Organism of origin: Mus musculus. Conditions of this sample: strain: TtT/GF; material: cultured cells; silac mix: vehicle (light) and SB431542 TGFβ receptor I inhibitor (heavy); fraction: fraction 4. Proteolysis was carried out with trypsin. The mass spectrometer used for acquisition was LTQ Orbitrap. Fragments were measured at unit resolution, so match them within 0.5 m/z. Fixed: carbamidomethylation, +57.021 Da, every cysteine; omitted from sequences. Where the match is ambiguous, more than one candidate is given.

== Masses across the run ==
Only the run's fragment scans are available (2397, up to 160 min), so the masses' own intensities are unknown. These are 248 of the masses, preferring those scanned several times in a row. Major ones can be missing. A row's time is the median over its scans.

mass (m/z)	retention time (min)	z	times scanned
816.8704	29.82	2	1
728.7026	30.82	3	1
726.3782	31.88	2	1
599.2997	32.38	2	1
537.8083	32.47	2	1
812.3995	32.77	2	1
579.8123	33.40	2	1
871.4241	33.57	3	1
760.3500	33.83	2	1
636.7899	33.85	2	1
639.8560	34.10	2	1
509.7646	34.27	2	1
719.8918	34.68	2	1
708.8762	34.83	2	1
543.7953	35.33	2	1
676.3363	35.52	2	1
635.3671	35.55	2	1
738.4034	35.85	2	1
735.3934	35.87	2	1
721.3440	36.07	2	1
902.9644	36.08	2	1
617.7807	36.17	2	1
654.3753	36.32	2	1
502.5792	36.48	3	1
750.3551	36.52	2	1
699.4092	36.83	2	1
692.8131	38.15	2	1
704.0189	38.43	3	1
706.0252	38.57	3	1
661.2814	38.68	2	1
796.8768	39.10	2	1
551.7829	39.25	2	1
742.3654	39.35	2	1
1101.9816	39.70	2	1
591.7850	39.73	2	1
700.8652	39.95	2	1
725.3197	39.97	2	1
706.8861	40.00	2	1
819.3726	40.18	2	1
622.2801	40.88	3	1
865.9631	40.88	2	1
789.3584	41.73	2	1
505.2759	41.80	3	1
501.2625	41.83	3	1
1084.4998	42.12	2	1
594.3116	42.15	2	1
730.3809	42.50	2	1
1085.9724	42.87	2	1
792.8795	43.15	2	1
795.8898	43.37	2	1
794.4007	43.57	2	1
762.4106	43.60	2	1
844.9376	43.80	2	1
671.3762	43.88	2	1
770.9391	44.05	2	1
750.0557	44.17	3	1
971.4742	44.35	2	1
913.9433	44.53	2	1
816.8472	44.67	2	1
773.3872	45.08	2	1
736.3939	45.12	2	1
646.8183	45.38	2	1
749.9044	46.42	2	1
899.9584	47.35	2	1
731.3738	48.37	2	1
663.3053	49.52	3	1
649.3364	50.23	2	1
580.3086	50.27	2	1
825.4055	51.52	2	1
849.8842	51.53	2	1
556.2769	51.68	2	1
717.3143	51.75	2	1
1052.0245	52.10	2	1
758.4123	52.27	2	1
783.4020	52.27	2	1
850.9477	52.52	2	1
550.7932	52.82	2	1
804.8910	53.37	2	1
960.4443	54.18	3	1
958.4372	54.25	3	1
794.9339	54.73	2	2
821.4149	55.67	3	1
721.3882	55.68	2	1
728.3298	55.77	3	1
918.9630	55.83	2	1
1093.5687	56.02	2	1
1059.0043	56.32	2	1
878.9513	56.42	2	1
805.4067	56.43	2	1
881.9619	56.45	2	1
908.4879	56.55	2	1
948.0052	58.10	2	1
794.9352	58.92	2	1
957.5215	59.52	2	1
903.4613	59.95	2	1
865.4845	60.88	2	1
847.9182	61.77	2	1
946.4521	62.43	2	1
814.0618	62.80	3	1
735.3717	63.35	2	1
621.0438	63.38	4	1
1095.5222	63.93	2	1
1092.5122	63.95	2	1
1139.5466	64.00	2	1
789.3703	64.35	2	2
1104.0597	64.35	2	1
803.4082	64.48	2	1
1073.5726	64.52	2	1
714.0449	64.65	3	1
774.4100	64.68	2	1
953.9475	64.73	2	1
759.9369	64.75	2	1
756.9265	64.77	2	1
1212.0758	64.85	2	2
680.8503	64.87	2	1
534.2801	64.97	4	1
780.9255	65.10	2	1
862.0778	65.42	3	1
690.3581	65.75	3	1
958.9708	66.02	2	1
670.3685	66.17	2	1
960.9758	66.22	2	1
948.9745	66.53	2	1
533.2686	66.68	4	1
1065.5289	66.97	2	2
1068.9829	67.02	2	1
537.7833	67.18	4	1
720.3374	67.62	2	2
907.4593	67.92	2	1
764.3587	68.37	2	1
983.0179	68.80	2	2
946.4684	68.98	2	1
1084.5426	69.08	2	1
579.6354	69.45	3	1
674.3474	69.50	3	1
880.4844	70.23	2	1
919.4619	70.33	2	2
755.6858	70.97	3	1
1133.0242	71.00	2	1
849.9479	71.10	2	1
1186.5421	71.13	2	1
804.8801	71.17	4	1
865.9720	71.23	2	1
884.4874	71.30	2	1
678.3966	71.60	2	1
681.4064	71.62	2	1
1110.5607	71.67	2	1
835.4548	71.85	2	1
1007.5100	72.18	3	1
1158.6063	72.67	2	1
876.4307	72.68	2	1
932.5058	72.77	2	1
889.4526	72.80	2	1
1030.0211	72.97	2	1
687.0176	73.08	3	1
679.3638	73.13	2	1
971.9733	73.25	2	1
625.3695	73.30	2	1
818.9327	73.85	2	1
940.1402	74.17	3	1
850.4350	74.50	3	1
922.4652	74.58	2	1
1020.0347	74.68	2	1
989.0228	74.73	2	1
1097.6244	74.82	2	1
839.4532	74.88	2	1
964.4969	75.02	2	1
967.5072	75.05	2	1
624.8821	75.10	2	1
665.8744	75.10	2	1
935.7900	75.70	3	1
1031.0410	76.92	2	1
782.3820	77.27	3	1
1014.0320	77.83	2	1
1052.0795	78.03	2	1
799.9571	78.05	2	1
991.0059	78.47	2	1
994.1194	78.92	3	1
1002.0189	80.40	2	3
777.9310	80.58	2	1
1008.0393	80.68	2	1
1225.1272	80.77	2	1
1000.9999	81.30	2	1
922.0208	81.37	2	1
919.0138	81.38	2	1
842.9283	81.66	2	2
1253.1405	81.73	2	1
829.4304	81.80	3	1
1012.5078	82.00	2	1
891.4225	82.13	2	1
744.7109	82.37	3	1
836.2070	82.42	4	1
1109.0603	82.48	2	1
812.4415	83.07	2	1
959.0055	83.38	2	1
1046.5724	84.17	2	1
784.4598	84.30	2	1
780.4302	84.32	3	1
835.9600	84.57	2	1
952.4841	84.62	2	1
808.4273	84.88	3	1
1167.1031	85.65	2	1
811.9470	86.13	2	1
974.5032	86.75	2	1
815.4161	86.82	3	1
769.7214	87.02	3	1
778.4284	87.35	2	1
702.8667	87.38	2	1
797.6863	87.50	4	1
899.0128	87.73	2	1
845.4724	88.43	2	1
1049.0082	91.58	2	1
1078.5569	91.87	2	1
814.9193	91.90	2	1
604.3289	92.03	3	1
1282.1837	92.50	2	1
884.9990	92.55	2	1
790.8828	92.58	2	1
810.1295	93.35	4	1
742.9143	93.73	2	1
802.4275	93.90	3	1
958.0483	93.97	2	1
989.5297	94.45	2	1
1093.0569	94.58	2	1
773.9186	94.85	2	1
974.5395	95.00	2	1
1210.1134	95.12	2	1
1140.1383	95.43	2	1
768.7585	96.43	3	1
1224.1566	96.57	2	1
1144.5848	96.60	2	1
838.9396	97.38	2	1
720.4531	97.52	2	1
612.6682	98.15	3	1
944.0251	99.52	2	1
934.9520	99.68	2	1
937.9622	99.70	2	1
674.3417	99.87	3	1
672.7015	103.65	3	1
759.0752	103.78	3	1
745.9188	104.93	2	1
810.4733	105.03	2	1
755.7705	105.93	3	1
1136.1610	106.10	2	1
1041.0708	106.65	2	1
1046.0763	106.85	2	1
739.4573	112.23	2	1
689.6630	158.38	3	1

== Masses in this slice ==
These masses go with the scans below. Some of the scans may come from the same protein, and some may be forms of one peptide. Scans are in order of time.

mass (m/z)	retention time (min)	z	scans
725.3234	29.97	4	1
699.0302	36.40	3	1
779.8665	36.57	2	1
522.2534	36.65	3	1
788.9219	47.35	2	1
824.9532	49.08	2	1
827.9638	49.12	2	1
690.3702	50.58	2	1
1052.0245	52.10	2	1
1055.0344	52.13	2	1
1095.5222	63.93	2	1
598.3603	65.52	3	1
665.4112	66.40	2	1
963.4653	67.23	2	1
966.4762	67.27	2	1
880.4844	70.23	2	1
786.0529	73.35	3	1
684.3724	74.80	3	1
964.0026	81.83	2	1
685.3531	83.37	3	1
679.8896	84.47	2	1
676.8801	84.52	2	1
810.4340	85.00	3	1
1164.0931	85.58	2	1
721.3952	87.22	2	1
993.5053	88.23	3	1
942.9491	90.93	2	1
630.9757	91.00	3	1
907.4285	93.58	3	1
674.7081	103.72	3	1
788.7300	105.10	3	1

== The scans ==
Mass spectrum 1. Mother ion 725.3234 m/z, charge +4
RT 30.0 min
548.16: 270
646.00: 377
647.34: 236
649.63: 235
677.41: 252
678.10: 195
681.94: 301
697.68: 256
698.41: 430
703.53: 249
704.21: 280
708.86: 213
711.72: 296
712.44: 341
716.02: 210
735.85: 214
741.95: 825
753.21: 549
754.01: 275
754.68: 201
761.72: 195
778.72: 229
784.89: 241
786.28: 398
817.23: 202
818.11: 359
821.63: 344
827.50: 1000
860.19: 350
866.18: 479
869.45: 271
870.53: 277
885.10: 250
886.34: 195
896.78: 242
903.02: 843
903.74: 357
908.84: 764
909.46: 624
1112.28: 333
Assignment: SSEDEKPGDESSQQTGHTIVCAHQDR
Estimated confidence: high, 99%
Peak identities: 548.16 = b5, 647.34 = y11++, 741.95 = y20+++, 753.21 = b14++, 761.72 = y13++, 786.28 = y6, 827.50 = y22+++, 869.45 = y15++, 870.53 = b24+++, 908.84 = y24+++ or b25+++, 1112.28 = y20++

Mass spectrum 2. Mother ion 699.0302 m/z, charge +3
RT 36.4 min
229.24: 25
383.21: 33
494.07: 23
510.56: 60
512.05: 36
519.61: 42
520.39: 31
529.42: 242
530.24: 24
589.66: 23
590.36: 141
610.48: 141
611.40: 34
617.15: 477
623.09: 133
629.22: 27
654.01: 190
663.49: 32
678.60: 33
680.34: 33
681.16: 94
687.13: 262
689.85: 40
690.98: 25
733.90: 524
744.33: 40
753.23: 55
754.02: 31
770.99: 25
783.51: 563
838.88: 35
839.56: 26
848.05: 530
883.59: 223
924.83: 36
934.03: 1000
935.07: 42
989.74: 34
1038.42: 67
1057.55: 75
Assignment: VETAEVCSR(+6)PQELPQSPR(+6)
Estimated confidence: high, 99%
Peak identities: 229.24 = b2, 383.21 = b4-H2O, 529.42 = y9++, 590.36 = y5, 610.48 = y10++, 617.15 = y16-H2O+++, 623.09 = y16+++, 629.22 = b6, 654.01 = y11++, 733.90 = y12++, 783.51 = y13++, 848.05 = y14++, 883.59 = y15++, 934.03 = y16++, 1038.42 = b9, 1057.55 = y9

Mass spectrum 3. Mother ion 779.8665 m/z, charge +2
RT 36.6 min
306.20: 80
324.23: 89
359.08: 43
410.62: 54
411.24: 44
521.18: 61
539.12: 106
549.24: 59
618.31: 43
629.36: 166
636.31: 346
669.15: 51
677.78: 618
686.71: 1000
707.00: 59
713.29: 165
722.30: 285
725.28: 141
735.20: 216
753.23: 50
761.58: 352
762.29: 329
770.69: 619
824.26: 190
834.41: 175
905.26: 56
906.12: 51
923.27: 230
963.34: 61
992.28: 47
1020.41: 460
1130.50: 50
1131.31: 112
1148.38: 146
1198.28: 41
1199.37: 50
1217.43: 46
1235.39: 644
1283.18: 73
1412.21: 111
Assignment: DAHSQGEVVSCLEK
Estimated confidence: high, 99%
Peak identities: 306.20 = b3-H2O, 324.23 = b3, 411.24 = b4, 521.18 = b5-H2O, 539.12 = b5, 549.24 = y4, 636.31 = y5, 677.78 = y12-H2O++, 686.71 = y12++, 713.29 = y13-H2O++, 722.30 = y13++, 725.28 = b7, 735.20 = y6, 770.69 = parent-H2O++, 824.26 = b8, 834.41 = y7, 905.26 = b9-H2O, 923.27 = b9, 963.34 = y8, 992.28 = b10-H2O, 1020.41 = y9, 1130.50 = y10-H2O, 1131.31 = y10-NH3, 1148.38 = y10, 1217.43 = y11-H2O, 1235.39 = y11, 1412.21 = b13

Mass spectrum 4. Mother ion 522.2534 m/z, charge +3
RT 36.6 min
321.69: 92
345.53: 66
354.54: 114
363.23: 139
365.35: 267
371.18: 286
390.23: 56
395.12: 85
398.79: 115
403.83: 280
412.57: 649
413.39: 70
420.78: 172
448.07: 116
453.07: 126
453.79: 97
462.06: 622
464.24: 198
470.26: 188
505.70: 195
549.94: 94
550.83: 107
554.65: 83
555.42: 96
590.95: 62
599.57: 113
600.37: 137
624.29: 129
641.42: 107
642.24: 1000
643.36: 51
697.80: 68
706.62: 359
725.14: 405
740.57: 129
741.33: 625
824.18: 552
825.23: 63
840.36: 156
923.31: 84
Relative to scan 3, this peptide measures about 6.02 Da heavier. Recurring here: that scan's b8 and b9. Shifted by that mass: scan 3's y5 to 642.24, y6 to 741.33, y7 to 840.36.
Assignment: DAHSQGEVVSCLEK(+6)
Estimated confidence: fairly high, 90%
Peak identities: 321.69 = y5++, 363.23 = b7++, 371.18 = y6++, 395.12 = y3, 403.83 = b8-H2O++, 412.57 = b8++, 420.78 = y7++, 462.06 = b9++, 505.70 = b10++, 642.24 = y5, 643.36 = y5 13C, 697.80 = b13-H2O++, 706.62 = b13++, 725.14 = b7 or y13++, 741.33 = y6, 824.18 = b8, 825.23 = b8 13C, 840.36 = y7, 923.31 = b9

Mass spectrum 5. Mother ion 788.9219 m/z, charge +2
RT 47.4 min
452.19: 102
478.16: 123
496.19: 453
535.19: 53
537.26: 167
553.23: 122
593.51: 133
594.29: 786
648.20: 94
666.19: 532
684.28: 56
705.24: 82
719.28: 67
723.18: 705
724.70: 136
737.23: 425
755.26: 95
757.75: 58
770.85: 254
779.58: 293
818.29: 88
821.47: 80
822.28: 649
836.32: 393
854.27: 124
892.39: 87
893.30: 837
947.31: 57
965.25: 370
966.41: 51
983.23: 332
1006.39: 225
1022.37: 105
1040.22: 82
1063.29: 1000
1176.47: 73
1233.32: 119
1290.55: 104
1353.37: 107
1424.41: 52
Assignment: GAGTGGLGLAVEGPSEAK(+6)
Estimated confidence: high, 99%
Peak identities: 496.19 = b7-H2O, 537.26 = y5, 553.23 = b8-H2O, 594.29 = y6, 666.19 = b9-H2O, 684.28 = b9, 705.24 = y7-H2O, 723.18 = y7, 724.70 = y16++, 737.23 = b10-H2O, 755.26 = b10, 779.58 = parent-H2O++, 822.28 = y8, 836.32 = b11-H2O, 854.27 = b11, 893.30 = y9, 965.25 = b12-H2O, 966.41 = b12-H2O 13C, 983.23 = b12, 1006.39 = y10, 1022.37 = b13-H2O, 1040.22 = b13, 1063.29 = y11, 1176.47 = y12, 1233.32 = y13, 1290.55 = y14, 1353.37 = b16, 1424.41 = b17

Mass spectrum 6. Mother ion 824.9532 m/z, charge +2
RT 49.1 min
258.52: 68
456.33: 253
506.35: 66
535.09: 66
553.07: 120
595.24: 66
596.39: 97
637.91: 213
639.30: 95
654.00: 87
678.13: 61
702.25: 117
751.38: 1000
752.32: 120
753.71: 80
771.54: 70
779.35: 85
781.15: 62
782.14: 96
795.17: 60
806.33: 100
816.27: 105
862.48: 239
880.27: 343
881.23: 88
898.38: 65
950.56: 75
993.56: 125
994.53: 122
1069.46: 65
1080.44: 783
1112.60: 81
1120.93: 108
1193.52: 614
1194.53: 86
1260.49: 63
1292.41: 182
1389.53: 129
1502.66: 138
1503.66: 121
Assignment: VEQVLSLEPQHELK
Estimated confidence: high, 99%
Peak identities: 456.33 = b4, 637.91 = y11-H2O++, 639.30 = b6-NH3, 654.00 = y5, 751.38 = y6, 880.27 = y7, 881.23 = y7 13C, 898.38 = b8, 993.56 = y8, 1080.44 = y9, 1193.52 = y10, 1194.53 = y10 13C, 1260.49 = b11, 1292.41 = y11, 1389.53 = b12, 1502.66 = b13, 1503.66 = b13 13C

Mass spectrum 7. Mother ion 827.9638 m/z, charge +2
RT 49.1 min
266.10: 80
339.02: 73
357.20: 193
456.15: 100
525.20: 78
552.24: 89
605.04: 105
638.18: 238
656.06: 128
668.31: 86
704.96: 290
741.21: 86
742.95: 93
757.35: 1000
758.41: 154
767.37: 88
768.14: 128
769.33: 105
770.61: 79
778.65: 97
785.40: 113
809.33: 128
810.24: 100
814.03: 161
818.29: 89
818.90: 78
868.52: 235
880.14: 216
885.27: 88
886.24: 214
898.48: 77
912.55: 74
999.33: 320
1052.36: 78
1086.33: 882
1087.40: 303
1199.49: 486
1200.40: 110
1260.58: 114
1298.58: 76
Compared with scan 6, the neutral mass is about 6.02 Da heavier. Shared peaks include that scan's b4, b8 and b11. Shifted by that mass: that scan's y6 to 757.35, y7 to 886.24, y8 to 999.33, y9 to 1086.33, y10 to 1199.49.
Assignment: VEQVLSLEPQHELK(+6)
Estimated confidence: high, 99%
Peak identities: 266.10 = y2, 339.02 = b3-H2O, 357.20 = b3, 456.15 = b4, 552.24 = b5-NH3, 638.18 = b6-H2O, 656.06 = b6, 704.96 = y12-H2O++, 757.35 = y6, 758.41 = y6 13C, 778.65 = y13++, 818.90 = parent-H2O++, 886.24 = y7, 898.48 = b8, 999.33 = y8, 1086.33 = y9, 1087.40 = y9 13C, 1199.49 = y10, 1200.40 = y10 13C, 1260.58 = b11, 1298.58 = y11

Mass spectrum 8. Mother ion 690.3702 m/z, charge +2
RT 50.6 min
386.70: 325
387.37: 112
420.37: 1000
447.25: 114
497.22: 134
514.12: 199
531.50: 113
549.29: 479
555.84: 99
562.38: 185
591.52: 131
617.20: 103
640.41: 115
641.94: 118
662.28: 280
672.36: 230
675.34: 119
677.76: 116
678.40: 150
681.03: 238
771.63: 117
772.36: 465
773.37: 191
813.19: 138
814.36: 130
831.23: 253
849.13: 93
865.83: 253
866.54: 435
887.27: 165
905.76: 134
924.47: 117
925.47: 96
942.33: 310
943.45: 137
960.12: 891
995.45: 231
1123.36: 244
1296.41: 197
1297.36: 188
Assignment: AGQQEGFLEPGLK(+6)
Estimated confidence: high, 99%
Peak identities: 420.37 = y4, 497.22 = b5-NH3, 514.12 = b5, 549.29 = y5, 562.38 = y10++, 662.28 = y6, 813.19 = b8-H2O, 831.23 = b8, 866.54 = y8, 942.33 = b9-H2O, 943.45 = b9-H2O 13C, 960.12 = b9, 995.45 = y9, 1123.36 = y10

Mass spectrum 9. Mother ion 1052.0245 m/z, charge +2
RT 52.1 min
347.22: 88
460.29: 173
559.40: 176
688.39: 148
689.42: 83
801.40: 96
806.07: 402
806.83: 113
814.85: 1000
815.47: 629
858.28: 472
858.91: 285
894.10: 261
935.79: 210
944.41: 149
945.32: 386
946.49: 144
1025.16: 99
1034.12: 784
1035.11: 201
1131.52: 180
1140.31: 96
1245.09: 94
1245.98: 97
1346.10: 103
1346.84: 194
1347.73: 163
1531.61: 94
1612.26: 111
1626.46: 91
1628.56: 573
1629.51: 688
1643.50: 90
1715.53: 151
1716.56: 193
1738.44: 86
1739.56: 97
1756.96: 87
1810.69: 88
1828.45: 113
Assignment: SQTASPGQTNGEGSLEVLATR
Estimated confidence: high, 99%
Peak identities: 347.22 = y3, 460.29 = y4, 559.40 = y5, 688.39 = y6, 689.42 = y6 13C, 801.40 = y7, 806.07 = y16-H2O++, 814.85 = y16++, 858.28 = b9, 894.10 = y18++, 944.41 = y19++ or a10, 945.32 = y9, 946.49 = y9 13C, 1131.52 = y11, 1140.31 = b12-H2O, 1346.84 = y13, 1347.73 = y13 13C, 1531.61 = y15, 1628.56 = y16, 1643.50 = b17, 1715.53 = y17, 1716.56 = y17 13C, 1756.96 = b18, 1810.69 = b19-NH3

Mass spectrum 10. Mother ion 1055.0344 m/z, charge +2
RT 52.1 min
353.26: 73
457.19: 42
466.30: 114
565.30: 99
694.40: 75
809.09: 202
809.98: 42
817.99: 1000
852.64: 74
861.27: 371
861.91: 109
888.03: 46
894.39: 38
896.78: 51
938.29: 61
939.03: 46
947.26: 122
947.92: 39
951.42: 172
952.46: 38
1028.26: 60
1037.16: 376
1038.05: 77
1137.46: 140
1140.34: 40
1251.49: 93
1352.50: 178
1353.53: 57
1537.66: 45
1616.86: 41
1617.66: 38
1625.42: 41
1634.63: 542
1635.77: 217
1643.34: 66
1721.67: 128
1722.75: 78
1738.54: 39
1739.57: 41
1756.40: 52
Relative to scan 9, the neutral mass is about 6.02 Da heavier. Shifted by that mass: that scan's y3 to 353.26, y4 to 466.30, y5 to 565.30, y6 to 694.40, y9 to 951.42.
Assignment: SQTASPGQTNGEGSLEVLATR(+6)
Estimated confidence: high, 99%
Peak identities: 353.26 = y3, 457.19 = b5-H2O, 466.30 = y4, 565.30 = y5, 694.40 = y6, 809.09 = y16-H2O++, 817.99 = y16++, 861.27 = y17++, 888.03 = y18-H2O++, 894.39 = y8, 896.78 = y18++, 938.29 = y19-H2O++, 947.26 = y19++, 951.42 = y9, 952.46 = y9 13C, 1137.46 = y11, 1140.34 = b12-H2O, 1251.49 = y12, 1352.50 = y13, 1353.53 = y13 13C, 1537.66 = y15, 1616.86 = y16-H2O, 1625.42 = b17-H2O, 1634.63 = y16, 1635.77 = y16 13C, 1721.67 = y17, 1722.75 = y17 13C, 1738.54 = b18-H2O

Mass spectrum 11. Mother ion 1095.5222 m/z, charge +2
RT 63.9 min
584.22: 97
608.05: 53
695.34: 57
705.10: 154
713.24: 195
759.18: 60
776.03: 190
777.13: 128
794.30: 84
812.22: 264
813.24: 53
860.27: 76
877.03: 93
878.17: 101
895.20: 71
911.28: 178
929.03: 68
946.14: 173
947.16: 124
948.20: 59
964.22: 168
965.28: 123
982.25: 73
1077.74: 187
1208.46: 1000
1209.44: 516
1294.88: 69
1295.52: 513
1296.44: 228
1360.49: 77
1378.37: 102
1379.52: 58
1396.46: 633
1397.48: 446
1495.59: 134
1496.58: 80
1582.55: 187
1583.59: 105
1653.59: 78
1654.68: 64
Assignment: NYQMASVTSPSLVVECGGER(+6)
Estimated confidence: high, 99%
Peak identities: 584.22 = y5, 608.05 = b5, 713.24 = y6, 776.03 = b7-H2O, 794.30 = b7, 812.22 = y7, 813.24 = y7 13C, 878.17 = b8-NH3, 895.20 = b8, 911.28 = y8, 964.22 = b9-H2O, 982.25 = b9, 1208.46 = y11, 1209.44 = y11 13C, 1295.52 = y12, 1296.44 = y12 13C, 1360.49 = b13-H2O, 1378.37 = b13, 1396.46 = y13, 1397.48 = y13 13C, 1495.59 = y14, 1496.58 = y14 13C, 1582.55 = y15, 1583.59 = y15 13C, 1653.59 = y16, 1654.68 = y16 13C

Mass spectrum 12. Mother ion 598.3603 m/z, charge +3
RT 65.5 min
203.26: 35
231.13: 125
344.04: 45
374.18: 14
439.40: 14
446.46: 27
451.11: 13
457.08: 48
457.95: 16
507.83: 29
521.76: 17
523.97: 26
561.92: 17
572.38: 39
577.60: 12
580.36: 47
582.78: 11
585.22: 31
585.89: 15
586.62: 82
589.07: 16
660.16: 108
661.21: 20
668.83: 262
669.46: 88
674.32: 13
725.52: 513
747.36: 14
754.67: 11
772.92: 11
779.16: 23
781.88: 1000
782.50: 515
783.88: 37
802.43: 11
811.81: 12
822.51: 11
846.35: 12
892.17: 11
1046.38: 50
Assignment: TELLQR(+6)PGIEDVAVLK(+6)
Estimated confidence: high, 99%
Peak identities: 231.13 = b2, 344.04 = b3, 457.08 = b4, 457.95 = b4 13C, 507.83 = b9++, 523.97 = y10++, 572.38 = b10++, 585.22 = b5, 660.16 = y12-H2O++ or y12-NH3++, 668.83 = y12++, 725.52 = y13++, 779.16 = y7, 781.88 = y14++, 1046.38 = y10

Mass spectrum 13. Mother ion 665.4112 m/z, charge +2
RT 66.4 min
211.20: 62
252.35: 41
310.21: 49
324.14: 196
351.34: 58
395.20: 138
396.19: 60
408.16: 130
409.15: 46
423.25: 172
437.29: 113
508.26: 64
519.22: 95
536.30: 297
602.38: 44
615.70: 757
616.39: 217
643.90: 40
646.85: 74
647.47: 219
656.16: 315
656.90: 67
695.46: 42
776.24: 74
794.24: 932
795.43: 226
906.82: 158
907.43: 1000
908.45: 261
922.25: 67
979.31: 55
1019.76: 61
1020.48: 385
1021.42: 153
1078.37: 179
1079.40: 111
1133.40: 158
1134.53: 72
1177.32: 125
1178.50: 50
Assignment: VPLLLEEQGVVK(+6)
Estimated confidence: high, 99%
Peak identities: 310.21 = b3, 324.14 = y6-H2O++, 351.34 = y3, 395.20 = a4, 408.16 = y4, 409.15 = y4 13C, 423.25 = b4, 508.26 = a5, 519.22 = y5-NH3 or b5-NH3, 536.30 = b5 or y5, 615.70 = y11++, 656.16 = parent-H2O++, 794.24 = y7, 795.43 = y7 13C, 907.43 = y8, 908.45 = y8 13C, 922.25 = b8, 979.31 = b9, 1020.48 = y9, 1021.42 = y9 13C, 1078.37 = b10, 1079.40 = b10 13C, 1133.40 = y10, 1134.53 = y10 13C, 1177.32 = b11, 1178.50 = b11 13C

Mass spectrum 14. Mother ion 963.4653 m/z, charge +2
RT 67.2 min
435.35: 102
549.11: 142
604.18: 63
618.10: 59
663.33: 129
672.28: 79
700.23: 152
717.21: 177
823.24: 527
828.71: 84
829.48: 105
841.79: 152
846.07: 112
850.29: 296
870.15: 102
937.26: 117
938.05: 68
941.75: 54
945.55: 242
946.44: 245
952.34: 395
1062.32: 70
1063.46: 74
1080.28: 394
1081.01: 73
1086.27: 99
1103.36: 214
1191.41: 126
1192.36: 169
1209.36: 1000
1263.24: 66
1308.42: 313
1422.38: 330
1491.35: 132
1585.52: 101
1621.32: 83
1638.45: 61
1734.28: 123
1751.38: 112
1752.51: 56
Assignment: IINYNVEQECNNFLR
Estimated confidence: high, 99%
Peak identities: 435.35 = y3, 549.11 = y4, 618.10 = b5, 663.33 = y5, 700.23 = b6-NH3, 717.21 = b6, 823.24 = y6, 846.07 = b7, 850.29 = y13++, 952.34 = y7, 1062.32 = y8-H2O, 1063.46 = y8-NH3, 1080.28 = y8, 1086.27 = b9-NH3, 1103.36 = b9, 1191.41 = y9-H2O, 1192.36 = y9-NH3, 1209.36 = y9, 1263.24 = b10, 1308.42 = y10, 1422.38 = y11, 1491.35 = b12, 1585.52 = y12, 1621.32 = b13-NH3, 1638.45 = b13

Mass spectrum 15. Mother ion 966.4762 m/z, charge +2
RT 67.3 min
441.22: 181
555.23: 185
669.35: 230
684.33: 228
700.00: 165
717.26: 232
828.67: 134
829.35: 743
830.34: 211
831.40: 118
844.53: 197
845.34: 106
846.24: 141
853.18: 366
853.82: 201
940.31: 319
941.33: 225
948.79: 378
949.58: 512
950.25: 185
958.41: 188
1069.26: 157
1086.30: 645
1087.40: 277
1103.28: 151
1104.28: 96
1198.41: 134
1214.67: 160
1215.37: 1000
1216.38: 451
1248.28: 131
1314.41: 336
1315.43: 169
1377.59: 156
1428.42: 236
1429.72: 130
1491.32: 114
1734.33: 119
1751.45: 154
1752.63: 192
Against scan 14, the neutral mass is about 6.02 Da heavier. Recurring here: that scan's b6, b7, b9 and b12. Shifted by that mass: scan 14's y3 to 441.22, y4 to 555.23, y5 to 669.35, y6 to 829.35, y7 to 958.41.
Assignment: IINYNVEQECNNFLR(+6)
Estimated confidence: high, 99%
Peak identities: 441.22 = y3, 555.23 = y4, 669.35 = y5, 717.26 = b6, 829.35 = y6, 830.34 = y6 13C, 846.24 = b7, 853.18 = y13++, 958.41 = y7, 1086.30 = y8, 1087.40 = y8 13C, 1103.28 = b9, 1104.28 = b9 13C, 1198.41 = y9-NH3, 1215.37 = y9, 1216.38 = y9 13C, 1314.41 = y10, 1315.43 = y10 13C, 1377.59 = b11, 1428.42 = y11, 1491.32 = b12

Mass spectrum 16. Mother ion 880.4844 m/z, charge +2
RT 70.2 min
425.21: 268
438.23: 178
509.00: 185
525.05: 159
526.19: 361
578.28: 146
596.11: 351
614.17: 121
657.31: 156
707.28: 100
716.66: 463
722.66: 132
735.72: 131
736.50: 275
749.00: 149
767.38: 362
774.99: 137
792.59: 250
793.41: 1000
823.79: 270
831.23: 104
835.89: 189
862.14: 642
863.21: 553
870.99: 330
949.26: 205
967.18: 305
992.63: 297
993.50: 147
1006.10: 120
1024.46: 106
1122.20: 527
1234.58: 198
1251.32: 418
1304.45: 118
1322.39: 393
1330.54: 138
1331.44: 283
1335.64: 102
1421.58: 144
Assignment: LPQVAEEISGPLTSANK(+6)
Estimated confidence: high, 99%
Peak identities: 425.21 = y4, 438.23 = b4, 509.00 = b5 or y5-NH3, 526.19 = y5, 736.50 = y7, 767.38 = b7, 793.41 = y8, 823.79 = y16++, 870.99 = parent-H2O++, 967.18 = b9, 1024.46 = b10, 1122.20 = y11, 1234.58 = b12, 1251.32 = y12, 1322.39 = y13, 1335.64 = b13, 1421.58 = y14

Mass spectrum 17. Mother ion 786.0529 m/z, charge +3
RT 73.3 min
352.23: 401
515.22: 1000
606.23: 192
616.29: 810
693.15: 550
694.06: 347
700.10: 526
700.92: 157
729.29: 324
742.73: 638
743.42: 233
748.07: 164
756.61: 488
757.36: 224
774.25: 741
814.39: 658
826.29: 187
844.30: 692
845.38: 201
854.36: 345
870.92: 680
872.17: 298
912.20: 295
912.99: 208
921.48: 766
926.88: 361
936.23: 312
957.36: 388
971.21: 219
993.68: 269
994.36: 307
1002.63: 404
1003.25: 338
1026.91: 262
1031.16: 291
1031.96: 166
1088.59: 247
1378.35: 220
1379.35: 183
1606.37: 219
Assignment: K(+6)PGMFFNPEESELDLTYGNR(+6)
Estimated confidence: fairly high, 90%
Peak identities: 352.23 = y3, 515.22 = y4, 616.29 = y5, 700.10 = b12++, 729.29 = y6, 748.07 = b13-H2O++, 756.61 = b13++, 814.39 = b14++, 826.29 = y7-H2O, 844.30 = y7, 845.38 = y7 13C, 870.92 = b15++, 921.48 = b16++, 957.36 = y8, 1002.63 = b17++, 1031.16 = b18++, 1088.59 = b19++

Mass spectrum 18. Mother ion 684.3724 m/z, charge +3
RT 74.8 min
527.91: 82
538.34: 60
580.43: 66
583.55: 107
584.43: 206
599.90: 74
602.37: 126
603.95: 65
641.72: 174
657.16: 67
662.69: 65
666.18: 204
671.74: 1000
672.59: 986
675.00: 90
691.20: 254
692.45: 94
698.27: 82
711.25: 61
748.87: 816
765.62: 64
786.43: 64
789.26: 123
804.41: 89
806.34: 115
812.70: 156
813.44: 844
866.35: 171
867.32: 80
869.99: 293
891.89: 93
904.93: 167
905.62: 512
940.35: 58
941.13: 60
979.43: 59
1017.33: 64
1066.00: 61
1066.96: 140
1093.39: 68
Assignment: QLALETIDINK(+6)DPYFMK(+6)
Estimated confidence: high, 99%
Peak identities: 527.91 = y8++, 538.34 = b5-NH3, 580.43 = y14+++, 584.43 = y9++, 641.72 = y10++ or y16+++, 691.20 = y5, 698.27 = y11++, 748.87 = y12++, 806.34 = y6, 813.44 = y13++, 869.99 = y14++, 905.62 = y15++, 940.35 = y7, 941.13 = b16-H2O++

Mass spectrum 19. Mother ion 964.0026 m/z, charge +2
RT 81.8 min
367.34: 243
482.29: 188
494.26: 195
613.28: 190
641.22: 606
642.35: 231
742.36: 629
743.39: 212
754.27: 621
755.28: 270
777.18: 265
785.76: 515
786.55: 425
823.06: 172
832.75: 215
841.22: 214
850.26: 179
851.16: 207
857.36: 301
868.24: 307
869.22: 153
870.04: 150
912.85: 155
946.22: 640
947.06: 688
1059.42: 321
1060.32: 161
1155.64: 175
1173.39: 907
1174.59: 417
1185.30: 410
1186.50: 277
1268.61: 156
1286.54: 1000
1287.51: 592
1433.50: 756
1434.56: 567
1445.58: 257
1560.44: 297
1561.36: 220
Assignment: LNEHFLNTTDFLDTIK(+6)
Estimated confidence: high, 99%
Peak identities: 367.34 = y3, 482.29 = y4, 494.26 = b4, 613.28 = a5, 641.22 = b5, 642.35 = b5 13C, 742.36 = y6, 743.39 = y6 13C, 754.27 = b6, 755.28 = b6 13C, 785.76 = y13++, 850.26 = b7-H2O or y14++, 851.16 = b7-NH3, 857.36 = y7, 868.24 = b7, 869.22 = b7 13C, 1059.42 = y9, 1060.32 = y9 13C, 1173.39 = y10, 1174.59 = y10 13C, 1185.30 = b10, 1186.50 = b10 13C, 1268.61 = y11-H2O, 1286.54 = y11, 1287.51 = y11 13C, 1433.50 = y12, 1434.56 = y12 13C, 1445.58 = b12, 1560.44 = b13, 1561.36 = b13 13C

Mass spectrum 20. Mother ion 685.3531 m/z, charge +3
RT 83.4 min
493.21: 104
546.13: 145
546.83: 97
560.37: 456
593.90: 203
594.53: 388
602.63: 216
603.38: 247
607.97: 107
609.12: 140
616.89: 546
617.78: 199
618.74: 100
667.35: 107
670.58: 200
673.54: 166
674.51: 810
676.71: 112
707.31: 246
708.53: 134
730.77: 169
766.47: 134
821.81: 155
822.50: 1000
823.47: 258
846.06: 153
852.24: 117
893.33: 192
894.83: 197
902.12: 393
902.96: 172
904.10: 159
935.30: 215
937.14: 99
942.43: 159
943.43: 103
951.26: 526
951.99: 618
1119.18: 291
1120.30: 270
Assignment: IPHFGYCDEIDLTQLVK(+6)
Estimated confidence: high, 99%
Peak identities: 493.21 = y4, 560.37 = b9++, 594.53 = y5, 616.89 = b10++, 670.58 = y11++, 674.51 = b11++, 707.31 = y6, 730.77 = b12++, 822.50 = y7, 823.47 = y7 13C, 902.12 = b15++, 935.30 = y8, 942.43 = b16-H2O++, 951.26 = b16++, 1119.18 = b9

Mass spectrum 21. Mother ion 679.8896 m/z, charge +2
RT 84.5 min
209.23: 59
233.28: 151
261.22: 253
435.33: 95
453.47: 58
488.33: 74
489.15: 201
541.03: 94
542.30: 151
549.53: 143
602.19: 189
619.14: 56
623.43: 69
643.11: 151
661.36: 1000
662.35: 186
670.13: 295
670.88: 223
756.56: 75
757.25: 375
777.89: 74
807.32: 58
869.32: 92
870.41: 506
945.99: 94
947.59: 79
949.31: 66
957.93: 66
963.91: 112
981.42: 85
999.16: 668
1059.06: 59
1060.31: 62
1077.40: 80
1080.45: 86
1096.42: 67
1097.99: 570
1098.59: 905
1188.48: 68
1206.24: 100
Assignment: IFVELNTFLEK(+6)
Estimated confidence: high, 99%
Peak identities: 261.22 = b2, 489.15 = b4, 542.30 = y4, 549.53 = y9++, 602.19 = b5, 623.43 = y10++, 643.11 = y5, 757.25 = y6, 870.41 = y7, 981.42 = y8-H2O, 999.16 = y8, 1060.31 = b9-NH3, 1077.40 = b9, 1080.45 = y9-H2O, 1098.59 = y9, 1188.48 = b10-H2O

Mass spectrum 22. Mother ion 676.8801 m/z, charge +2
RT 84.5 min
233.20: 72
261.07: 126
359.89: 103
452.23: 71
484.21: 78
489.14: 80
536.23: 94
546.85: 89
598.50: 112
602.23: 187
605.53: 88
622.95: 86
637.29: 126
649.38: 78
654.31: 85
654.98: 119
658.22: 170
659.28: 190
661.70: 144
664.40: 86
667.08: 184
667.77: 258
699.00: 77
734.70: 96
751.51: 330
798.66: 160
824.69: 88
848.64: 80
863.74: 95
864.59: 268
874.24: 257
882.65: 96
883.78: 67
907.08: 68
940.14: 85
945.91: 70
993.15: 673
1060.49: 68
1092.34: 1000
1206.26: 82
Compared with scan 21, this peptide measures about 6.02 Da lighter. Shared peaks include scan 21's b2, b4 and b5. Moved by the same mass: scan 21's y4 to 536.23, y5 to 637.29, y6 to 751.51, y7 to 864.59, y8 to 993.15.
Assignment: IFVELNTFLEK
Estimated confidence: high, 99%
Peak identities: 233.20 = a2, 261.07 = b2, 489.14 = b4, 536.23 = y4, 546.85 = y9++, 602.23 = b5, 637.29 = y5, 667.77 = parent-H2O++, 751.51 = y6, 864.59 = y7, 993.15 = y8, 1060.49 = b9-NH3, 1092.34 = y9

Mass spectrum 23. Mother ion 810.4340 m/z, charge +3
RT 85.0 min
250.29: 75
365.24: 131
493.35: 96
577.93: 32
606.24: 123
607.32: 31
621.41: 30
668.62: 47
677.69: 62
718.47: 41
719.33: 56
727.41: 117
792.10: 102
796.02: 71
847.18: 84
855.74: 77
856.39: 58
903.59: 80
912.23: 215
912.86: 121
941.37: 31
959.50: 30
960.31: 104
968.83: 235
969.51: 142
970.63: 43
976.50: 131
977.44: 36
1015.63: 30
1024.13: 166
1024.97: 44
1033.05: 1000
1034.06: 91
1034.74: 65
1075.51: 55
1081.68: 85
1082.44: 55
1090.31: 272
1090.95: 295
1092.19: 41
Assignment: IGDYVQQHGGVSLVEQLLQDPK(+6)
Estimated confidence: high, 99%
Peak identities: 250.29 = y2, 365.24 = y3, 493.35 = y4, 577.93 = b11++, 606.24 = y5, 607.32 = y5 13C, 621.41 = b12++, 718.47 = b14-H2O++, 719.33 = y6, 727.41 = b14++, 792.10 = b15++, 903.59 = b17-H2O++, 912.23 = b17++, 959.50 = y8-NH3, 968.83 = b18++, 976.50 = y8, 977.44 = y8 13C, 1024.13 = b19-H2O++, 1033.05 = b19++, 1075.51 = y9, 1081.68 = b20-H2O++, 1090.95 = b20++

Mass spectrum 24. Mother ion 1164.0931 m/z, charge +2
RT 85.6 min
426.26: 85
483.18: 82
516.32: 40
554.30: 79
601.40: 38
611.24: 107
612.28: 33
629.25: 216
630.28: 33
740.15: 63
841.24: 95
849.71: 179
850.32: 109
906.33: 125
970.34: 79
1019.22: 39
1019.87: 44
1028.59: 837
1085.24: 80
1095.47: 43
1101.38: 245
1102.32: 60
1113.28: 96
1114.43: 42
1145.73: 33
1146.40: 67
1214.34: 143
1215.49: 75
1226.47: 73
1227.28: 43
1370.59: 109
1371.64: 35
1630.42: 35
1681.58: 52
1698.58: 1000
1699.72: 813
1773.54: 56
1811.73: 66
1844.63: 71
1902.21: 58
Assignment: TGLPFLPGSSGVIMETGEAGPPGR
Estimated confidence: high, 99%
Peak identities: 426.26 = y4, 483.18 = y5, 516.32 = b5, 554.30 = y6, 601.40 = a6, 611.24 = b6-H2O, 612.28 = b6-H2O 13C, 629.25 = b6, 630.28 = b6 13C, 740.15 = y8, 841.24 = y9, 849.71 = y18++, 906.33 = y19++, 970.34 = y10, 1028.59 = y21++, 1085.24 = y22++, 1095.47 = b12-H2O, 1101.38 = y11, 1102.32 = y11 13C, 1113.28 = b12 or y23++, 1214.34 = y12, 1215.49 = y12 13C, 1226.47 = b13, 1227.28 = b13 13C, 1370.59 = y14, 1371.64 = y14 13C, 1681.58 = y18-NH3, 1698.58 = y18, 1699.72 = y18 13C, 1773.54 = b18, 1811.73 = y19, 1844.63 = b19

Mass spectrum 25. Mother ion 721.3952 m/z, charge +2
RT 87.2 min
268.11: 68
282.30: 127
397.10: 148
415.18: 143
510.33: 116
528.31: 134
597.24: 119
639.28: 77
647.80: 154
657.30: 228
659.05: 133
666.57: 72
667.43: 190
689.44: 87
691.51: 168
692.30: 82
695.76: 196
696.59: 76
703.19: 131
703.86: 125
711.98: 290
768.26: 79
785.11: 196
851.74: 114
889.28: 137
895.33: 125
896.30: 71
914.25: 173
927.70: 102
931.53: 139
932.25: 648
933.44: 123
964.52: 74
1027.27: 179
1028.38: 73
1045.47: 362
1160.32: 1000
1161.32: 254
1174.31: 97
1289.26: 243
Assignment: FK(+6)DIFQEIFDK(+6)
Estimated confidence: high, 99%
Peak identities: 268.11 = y2, 397.10 = b3, 415.18 = y3, 510.33 = b4, 528.31 = y4, 647.80 = y10++, 657.30 = b5 or y5, 711.98 = parent-H2O++, 785.11 = y6 or b6, 914.25 = b7, 932.25 = y7, 933.44 = y7 13C, 1027.27 = b8, 1045.47 = y8, 1160.32 = y9, 1161.32 = y9 13C, 1174.31 = b9, 1289.26 = b10

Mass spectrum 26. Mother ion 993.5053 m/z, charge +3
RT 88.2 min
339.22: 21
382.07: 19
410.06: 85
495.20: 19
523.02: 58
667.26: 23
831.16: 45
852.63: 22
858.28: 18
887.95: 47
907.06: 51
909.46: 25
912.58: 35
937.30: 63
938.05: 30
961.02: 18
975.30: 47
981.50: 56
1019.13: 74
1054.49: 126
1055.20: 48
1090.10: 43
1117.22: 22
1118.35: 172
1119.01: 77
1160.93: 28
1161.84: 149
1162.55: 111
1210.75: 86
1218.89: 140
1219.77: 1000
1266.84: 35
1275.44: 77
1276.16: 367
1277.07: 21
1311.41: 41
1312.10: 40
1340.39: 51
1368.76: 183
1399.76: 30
Assignment: ELGGAIDSGAAYVLEQASSHIGNSTQAAVR(+6)
Estimated confidence: high, 99%
Peak identities: 339.22 = b4-H2O, 410.06 = b5-H2O, 667.26 = y13++, 852.63 = y8, 909.46 = y9, 1019.13 = y19++, 1054.49 = y20++, 1090.10 = y21++, 1118.35 = y22++, 1161.84 = y23++, 1210.75 = y24-H2O++, 1219.77 = y24++, 1276.16 = y25++, 1340.39 = y27++, 1368.76 = y28++, 1399.76 = b29++

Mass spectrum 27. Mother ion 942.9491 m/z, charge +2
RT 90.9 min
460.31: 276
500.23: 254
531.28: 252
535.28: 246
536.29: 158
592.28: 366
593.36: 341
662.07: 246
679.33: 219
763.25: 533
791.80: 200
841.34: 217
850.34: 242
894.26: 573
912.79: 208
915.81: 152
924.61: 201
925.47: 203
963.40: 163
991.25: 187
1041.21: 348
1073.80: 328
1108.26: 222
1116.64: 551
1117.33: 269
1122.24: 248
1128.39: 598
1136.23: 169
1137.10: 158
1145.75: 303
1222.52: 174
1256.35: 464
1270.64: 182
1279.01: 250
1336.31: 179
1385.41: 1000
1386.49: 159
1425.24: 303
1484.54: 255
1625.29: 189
Assignment: NATNVEQSFMTMAAEIK
Estimated confidence: high, 99%
Peak identities: 460.31 = y4, 500.23 = b5, 531.28 = y5, 662.07 = y6, 763.25 = y7, 841.34 = y15-H2O++, 850.34 = y15++, 894.26 = y8, 991.25 = b9, 1041.21 = y9, 1122.24 = b10, 1128.39 = y10, 1256.35 = y11, 1336.31 = b12-H2O, 1385.41 = y12, 1386.49 = y12 13C, 1425.24 = b13, 1484.54 = y13, 1625.29 = b15

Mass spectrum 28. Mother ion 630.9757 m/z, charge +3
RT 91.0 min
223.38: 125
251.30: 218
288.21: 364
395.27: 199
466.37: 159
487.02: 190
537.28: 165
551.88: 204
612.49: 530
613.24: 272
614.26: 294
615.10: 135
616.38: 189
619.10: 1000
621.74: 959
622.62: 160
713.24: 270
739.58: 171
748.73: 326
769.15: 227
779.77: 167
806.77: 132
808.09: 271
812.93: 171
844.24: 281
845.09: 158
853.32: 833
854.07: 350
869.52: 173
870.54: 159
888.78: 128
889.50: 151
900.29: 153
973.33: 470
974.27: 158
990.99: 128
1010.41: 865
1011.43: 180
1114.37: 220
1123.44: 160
Against scan 27, the neutral mass is about 6.02 Da heavier. Moved by the same mass, divided by the ion's charge: that scan's y4 to 466.37, y5 to 537.28, y7 to 769.15, y8 to 900.29, y15++ to 853.32.
Assignment: NATNVEQSFMTMAAEIK(+6)
Estimated confidence: high, 99%
Peak identities: 395.27 = y3, 466.37 = y4, 537.28 = y5, 612.49 = b11++, 713.24 = b13++, 748.73 = b14++, 769.15 = y7, 844.24 = b8, 845.09 = b8 13C, 853.32 = y15++, 888.78 = y16++, 900.29 = y8, 973.33 = b9-H2O, 974.27 = b9-H2O 13C

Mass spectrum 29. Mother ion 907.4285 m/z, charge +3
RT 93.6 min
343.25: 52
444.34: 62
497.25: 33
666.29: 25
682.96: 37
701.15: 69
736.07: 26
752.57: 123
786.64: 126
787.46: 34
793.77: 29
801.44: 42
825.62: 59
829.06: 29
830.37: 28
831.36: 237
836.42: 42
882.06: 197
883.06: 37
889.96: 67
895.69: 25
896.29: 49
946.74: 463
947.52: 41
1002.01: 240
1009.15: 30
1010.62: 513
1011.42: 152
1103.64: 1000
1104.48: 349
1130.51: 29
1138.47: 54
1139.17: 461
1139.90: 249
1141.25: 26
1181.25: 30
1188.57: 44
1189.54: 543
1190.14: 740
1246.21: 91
Assignment: NDITAWQECVNNSMAQLEHQAVR(+6)
Estimated confidence: fairly high, 90%
Peak identities: 343.25 = b3, 444.34 = b4, 497.25 = b5-H2O, 666.29 = b11++, 701.15 = b6, 752.57 = y13++, 801.44 = a7, 831.36 = y21+++, 882.06 = y15++, 946.74 = y16++, 1010.62 = y17++, 1103.64 = y18++, 1139.17 = y19++, 1188.57 = y10, 1189.54 = y20++, 1246.21 = y21++

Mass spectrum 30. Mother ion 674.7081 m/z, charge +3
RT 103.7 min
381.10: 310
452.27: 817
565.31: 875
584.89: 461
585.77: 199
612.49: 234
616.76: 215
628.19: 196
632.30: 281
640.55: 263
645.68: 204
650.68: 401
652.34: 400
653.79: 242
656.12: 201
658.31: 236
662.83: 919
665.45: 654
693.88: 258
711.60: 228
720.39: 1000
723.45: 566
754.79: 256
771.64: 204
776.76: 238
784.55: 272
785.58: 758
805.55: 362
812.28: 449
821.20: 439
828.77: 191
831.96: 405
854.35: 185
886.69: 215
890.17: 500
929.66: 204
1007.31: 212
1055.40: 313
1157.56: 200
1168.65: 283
Assignment: VLTVTAVQENLMSALAEAR(+6)
Estimated confidence: high, 99%
Peak identities: 381.10 = y3, 452.27 = y4, 565.31 = y5, 584.89 = b11++, 650.68 = b12++, 693.88 = b13++, 720.39 = b14-H2O++, 723.45 = y7, 754.79 = y14++, 805.55 = y15++, 812.28 = b8, 821.20 = b16++, 854.35 = y8, 1055.40 = b10, 1168.65 = b11

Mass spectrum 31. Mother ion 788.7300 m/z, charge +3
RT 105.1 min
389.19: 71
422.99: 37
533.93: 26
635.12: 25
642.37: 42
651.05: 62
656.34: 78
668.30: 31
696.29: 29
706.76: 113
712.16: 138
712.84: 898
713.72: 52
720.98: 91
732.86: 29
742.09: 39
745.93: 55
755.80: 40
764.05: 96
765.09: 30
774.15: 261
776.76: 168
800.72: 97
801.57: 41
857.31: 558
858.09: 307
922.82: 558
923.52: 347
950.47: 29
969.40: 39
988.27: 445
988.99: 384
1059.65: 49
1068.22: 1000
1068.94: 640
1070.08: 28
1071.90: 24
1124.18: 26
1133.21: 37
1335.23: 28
Assignment: VECMMLCEGTAIVLDMVR(+6)PK(+6)
Estimated confidence: high, 99%
Peak identities: 389.19 = b3, 642.37 = y5, 651.05 = b5, 656.34 = y12++, 706.76 = y18-H2O+++, 712.16 = y13-H2O++ or y13-NH3++, 712.84 = y18+++, 720.98 = y13++, 755.80 = y19+++, 764.05 = b6, 765.09 = b6 13C, 800.72 = y14++, 857.31 = y15++, 922.82 = y16++, 969.40 = y8, 988.27 = y17++, 1068.22 = y18++, 1133.21 = y19++

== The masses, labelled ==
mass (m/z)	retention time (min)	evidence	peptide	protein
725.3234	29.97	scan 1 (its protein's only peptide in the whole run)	SSEDEKPGDESSQQTGHTIVCAHQDR	Acbd5 (rests on one peptide)
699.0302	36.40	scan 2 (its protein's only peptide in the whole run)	VETAEVCSR(+6)PQELPQSPR(+6)	Mindy1 (rests on one peptide)
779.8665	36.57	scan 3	DAHSQGEVVSCLEK	Glg1
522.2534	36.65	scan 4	DAHSQGEVVSCLEK(+6)	Glg1
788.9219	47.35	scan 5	GAGTGGLGLAVEGPSEAK(+6)	Flna
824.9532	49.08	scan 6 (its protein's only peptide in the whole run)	VEQVLSLEPQHELK	Vapb (rests on one peptide)
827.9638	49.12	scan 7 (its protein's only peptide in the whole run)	VEQVLSLEPQHELK(+6)	Vapb (rests on one peptide)
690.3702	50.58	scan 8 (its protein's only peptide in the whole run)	AGQQEGFLEPGLK(+6)	Mia3 (rests on one peptide)
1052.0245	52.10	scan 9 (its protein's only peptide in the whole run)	SQTASPGQTNGEGSLEVLATR	Pdlim2 (rests on one peptide)
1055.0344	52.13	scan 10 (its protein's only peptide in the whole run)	SQTASPGQTNGEGSLEVLATR(+6)	Pdlim2 (rests on one peptide)
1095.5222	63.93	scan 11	NYQMASVTSPSLVVECGGER(+6)	Myof
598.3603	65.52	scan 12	TELLQR(+6)PGIEDVAVLK(+6)	Eea1
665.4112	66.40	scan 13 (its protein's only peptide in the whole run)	VPLLLEEQGVVK(+6)	Ctps2 (rests on one peptide)
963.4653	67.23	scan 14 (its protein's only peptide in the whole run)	IINYNVEQECNNFLR	Washc5 (rests on one peptide)
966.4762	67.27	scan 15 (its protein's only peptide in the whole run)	IINYNVEQECNNFLR(+6)	Washc5 (rests on one peptide)
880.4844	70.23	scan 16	LPQVAEEISGPLTSANK(+6)	Flot1
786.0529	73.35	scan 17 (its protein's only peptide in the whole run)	K(+6)PGMFFNPEESELDLTYGNR(+6)	G6pdx (rests on one peptide)
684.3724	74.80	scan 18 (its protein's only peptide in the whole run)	QLALETIDINK(+6)DPYFMK(+6)	Sf3a2 (rests on one peptide)
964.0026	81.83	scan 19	LNEHFLNTTDFLDTIK(+6)	Idh2
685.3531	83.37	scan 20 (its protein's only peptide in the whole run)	IPHFGYCDEIDLTQLVK(+6)	Dbt (rests on one peptide)
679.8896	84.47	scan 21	IFVELNTFLEK(+6)	Myof
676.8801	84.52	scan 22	IFVELNTFLEK	Myof
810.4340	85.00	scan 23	IGDYVQQHGGVSLVEQLLQDPK(+6)	Hars1
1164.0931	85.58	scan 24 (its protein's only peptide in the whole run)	TGLPFLPGSSGVIMETGEAGPPGR	Emilin2 (rests on one peptide)
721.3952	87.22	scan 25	FK(+6)DIFQEIFDK(+6)	Idh2
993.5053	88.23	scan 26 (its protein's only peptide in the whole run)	ELGGAIDSGAAYVLEQASSHIGNSTQAAVR(+6)	Atl3 (rests on one peptide)
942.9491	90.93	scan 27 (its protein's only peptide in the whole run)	NATNVEQSFMTMAAEIK	Rab1a (rests on one peptide)
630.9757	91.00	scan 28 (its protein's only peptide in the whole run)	NATNVEQSFMTMAAEIK(+6)	Rab1a (rests on one peptide)
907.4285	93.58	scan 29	NDITAWQECVNNSMAQLEHQAVR(+6)	Bcas2
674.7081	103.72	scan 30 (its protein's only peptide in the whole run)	VLTVTAVQENLMSALAEAR(+6)	Gart (rests on one peptide)
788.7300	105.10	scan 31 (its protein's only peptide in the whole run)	VECMMLCEGTAIVLDMVR(+6)PK(+6)	Inf2 (rests on one peptide)

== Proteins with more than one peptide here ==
- Scans 11, 21 and 22: 2 peptides of Myoferlin (Myof, Q69ZN7). These scans cover residues 524-534 and 1305-1324 of its 2048 residues.
- Scans 19 and 25: 2 peptides of Isocitrate dehydrogenase [NADP], mitochondrial (Idh2, P54071). These scans cover residues 262-272 and 427-442 of its 452 residues.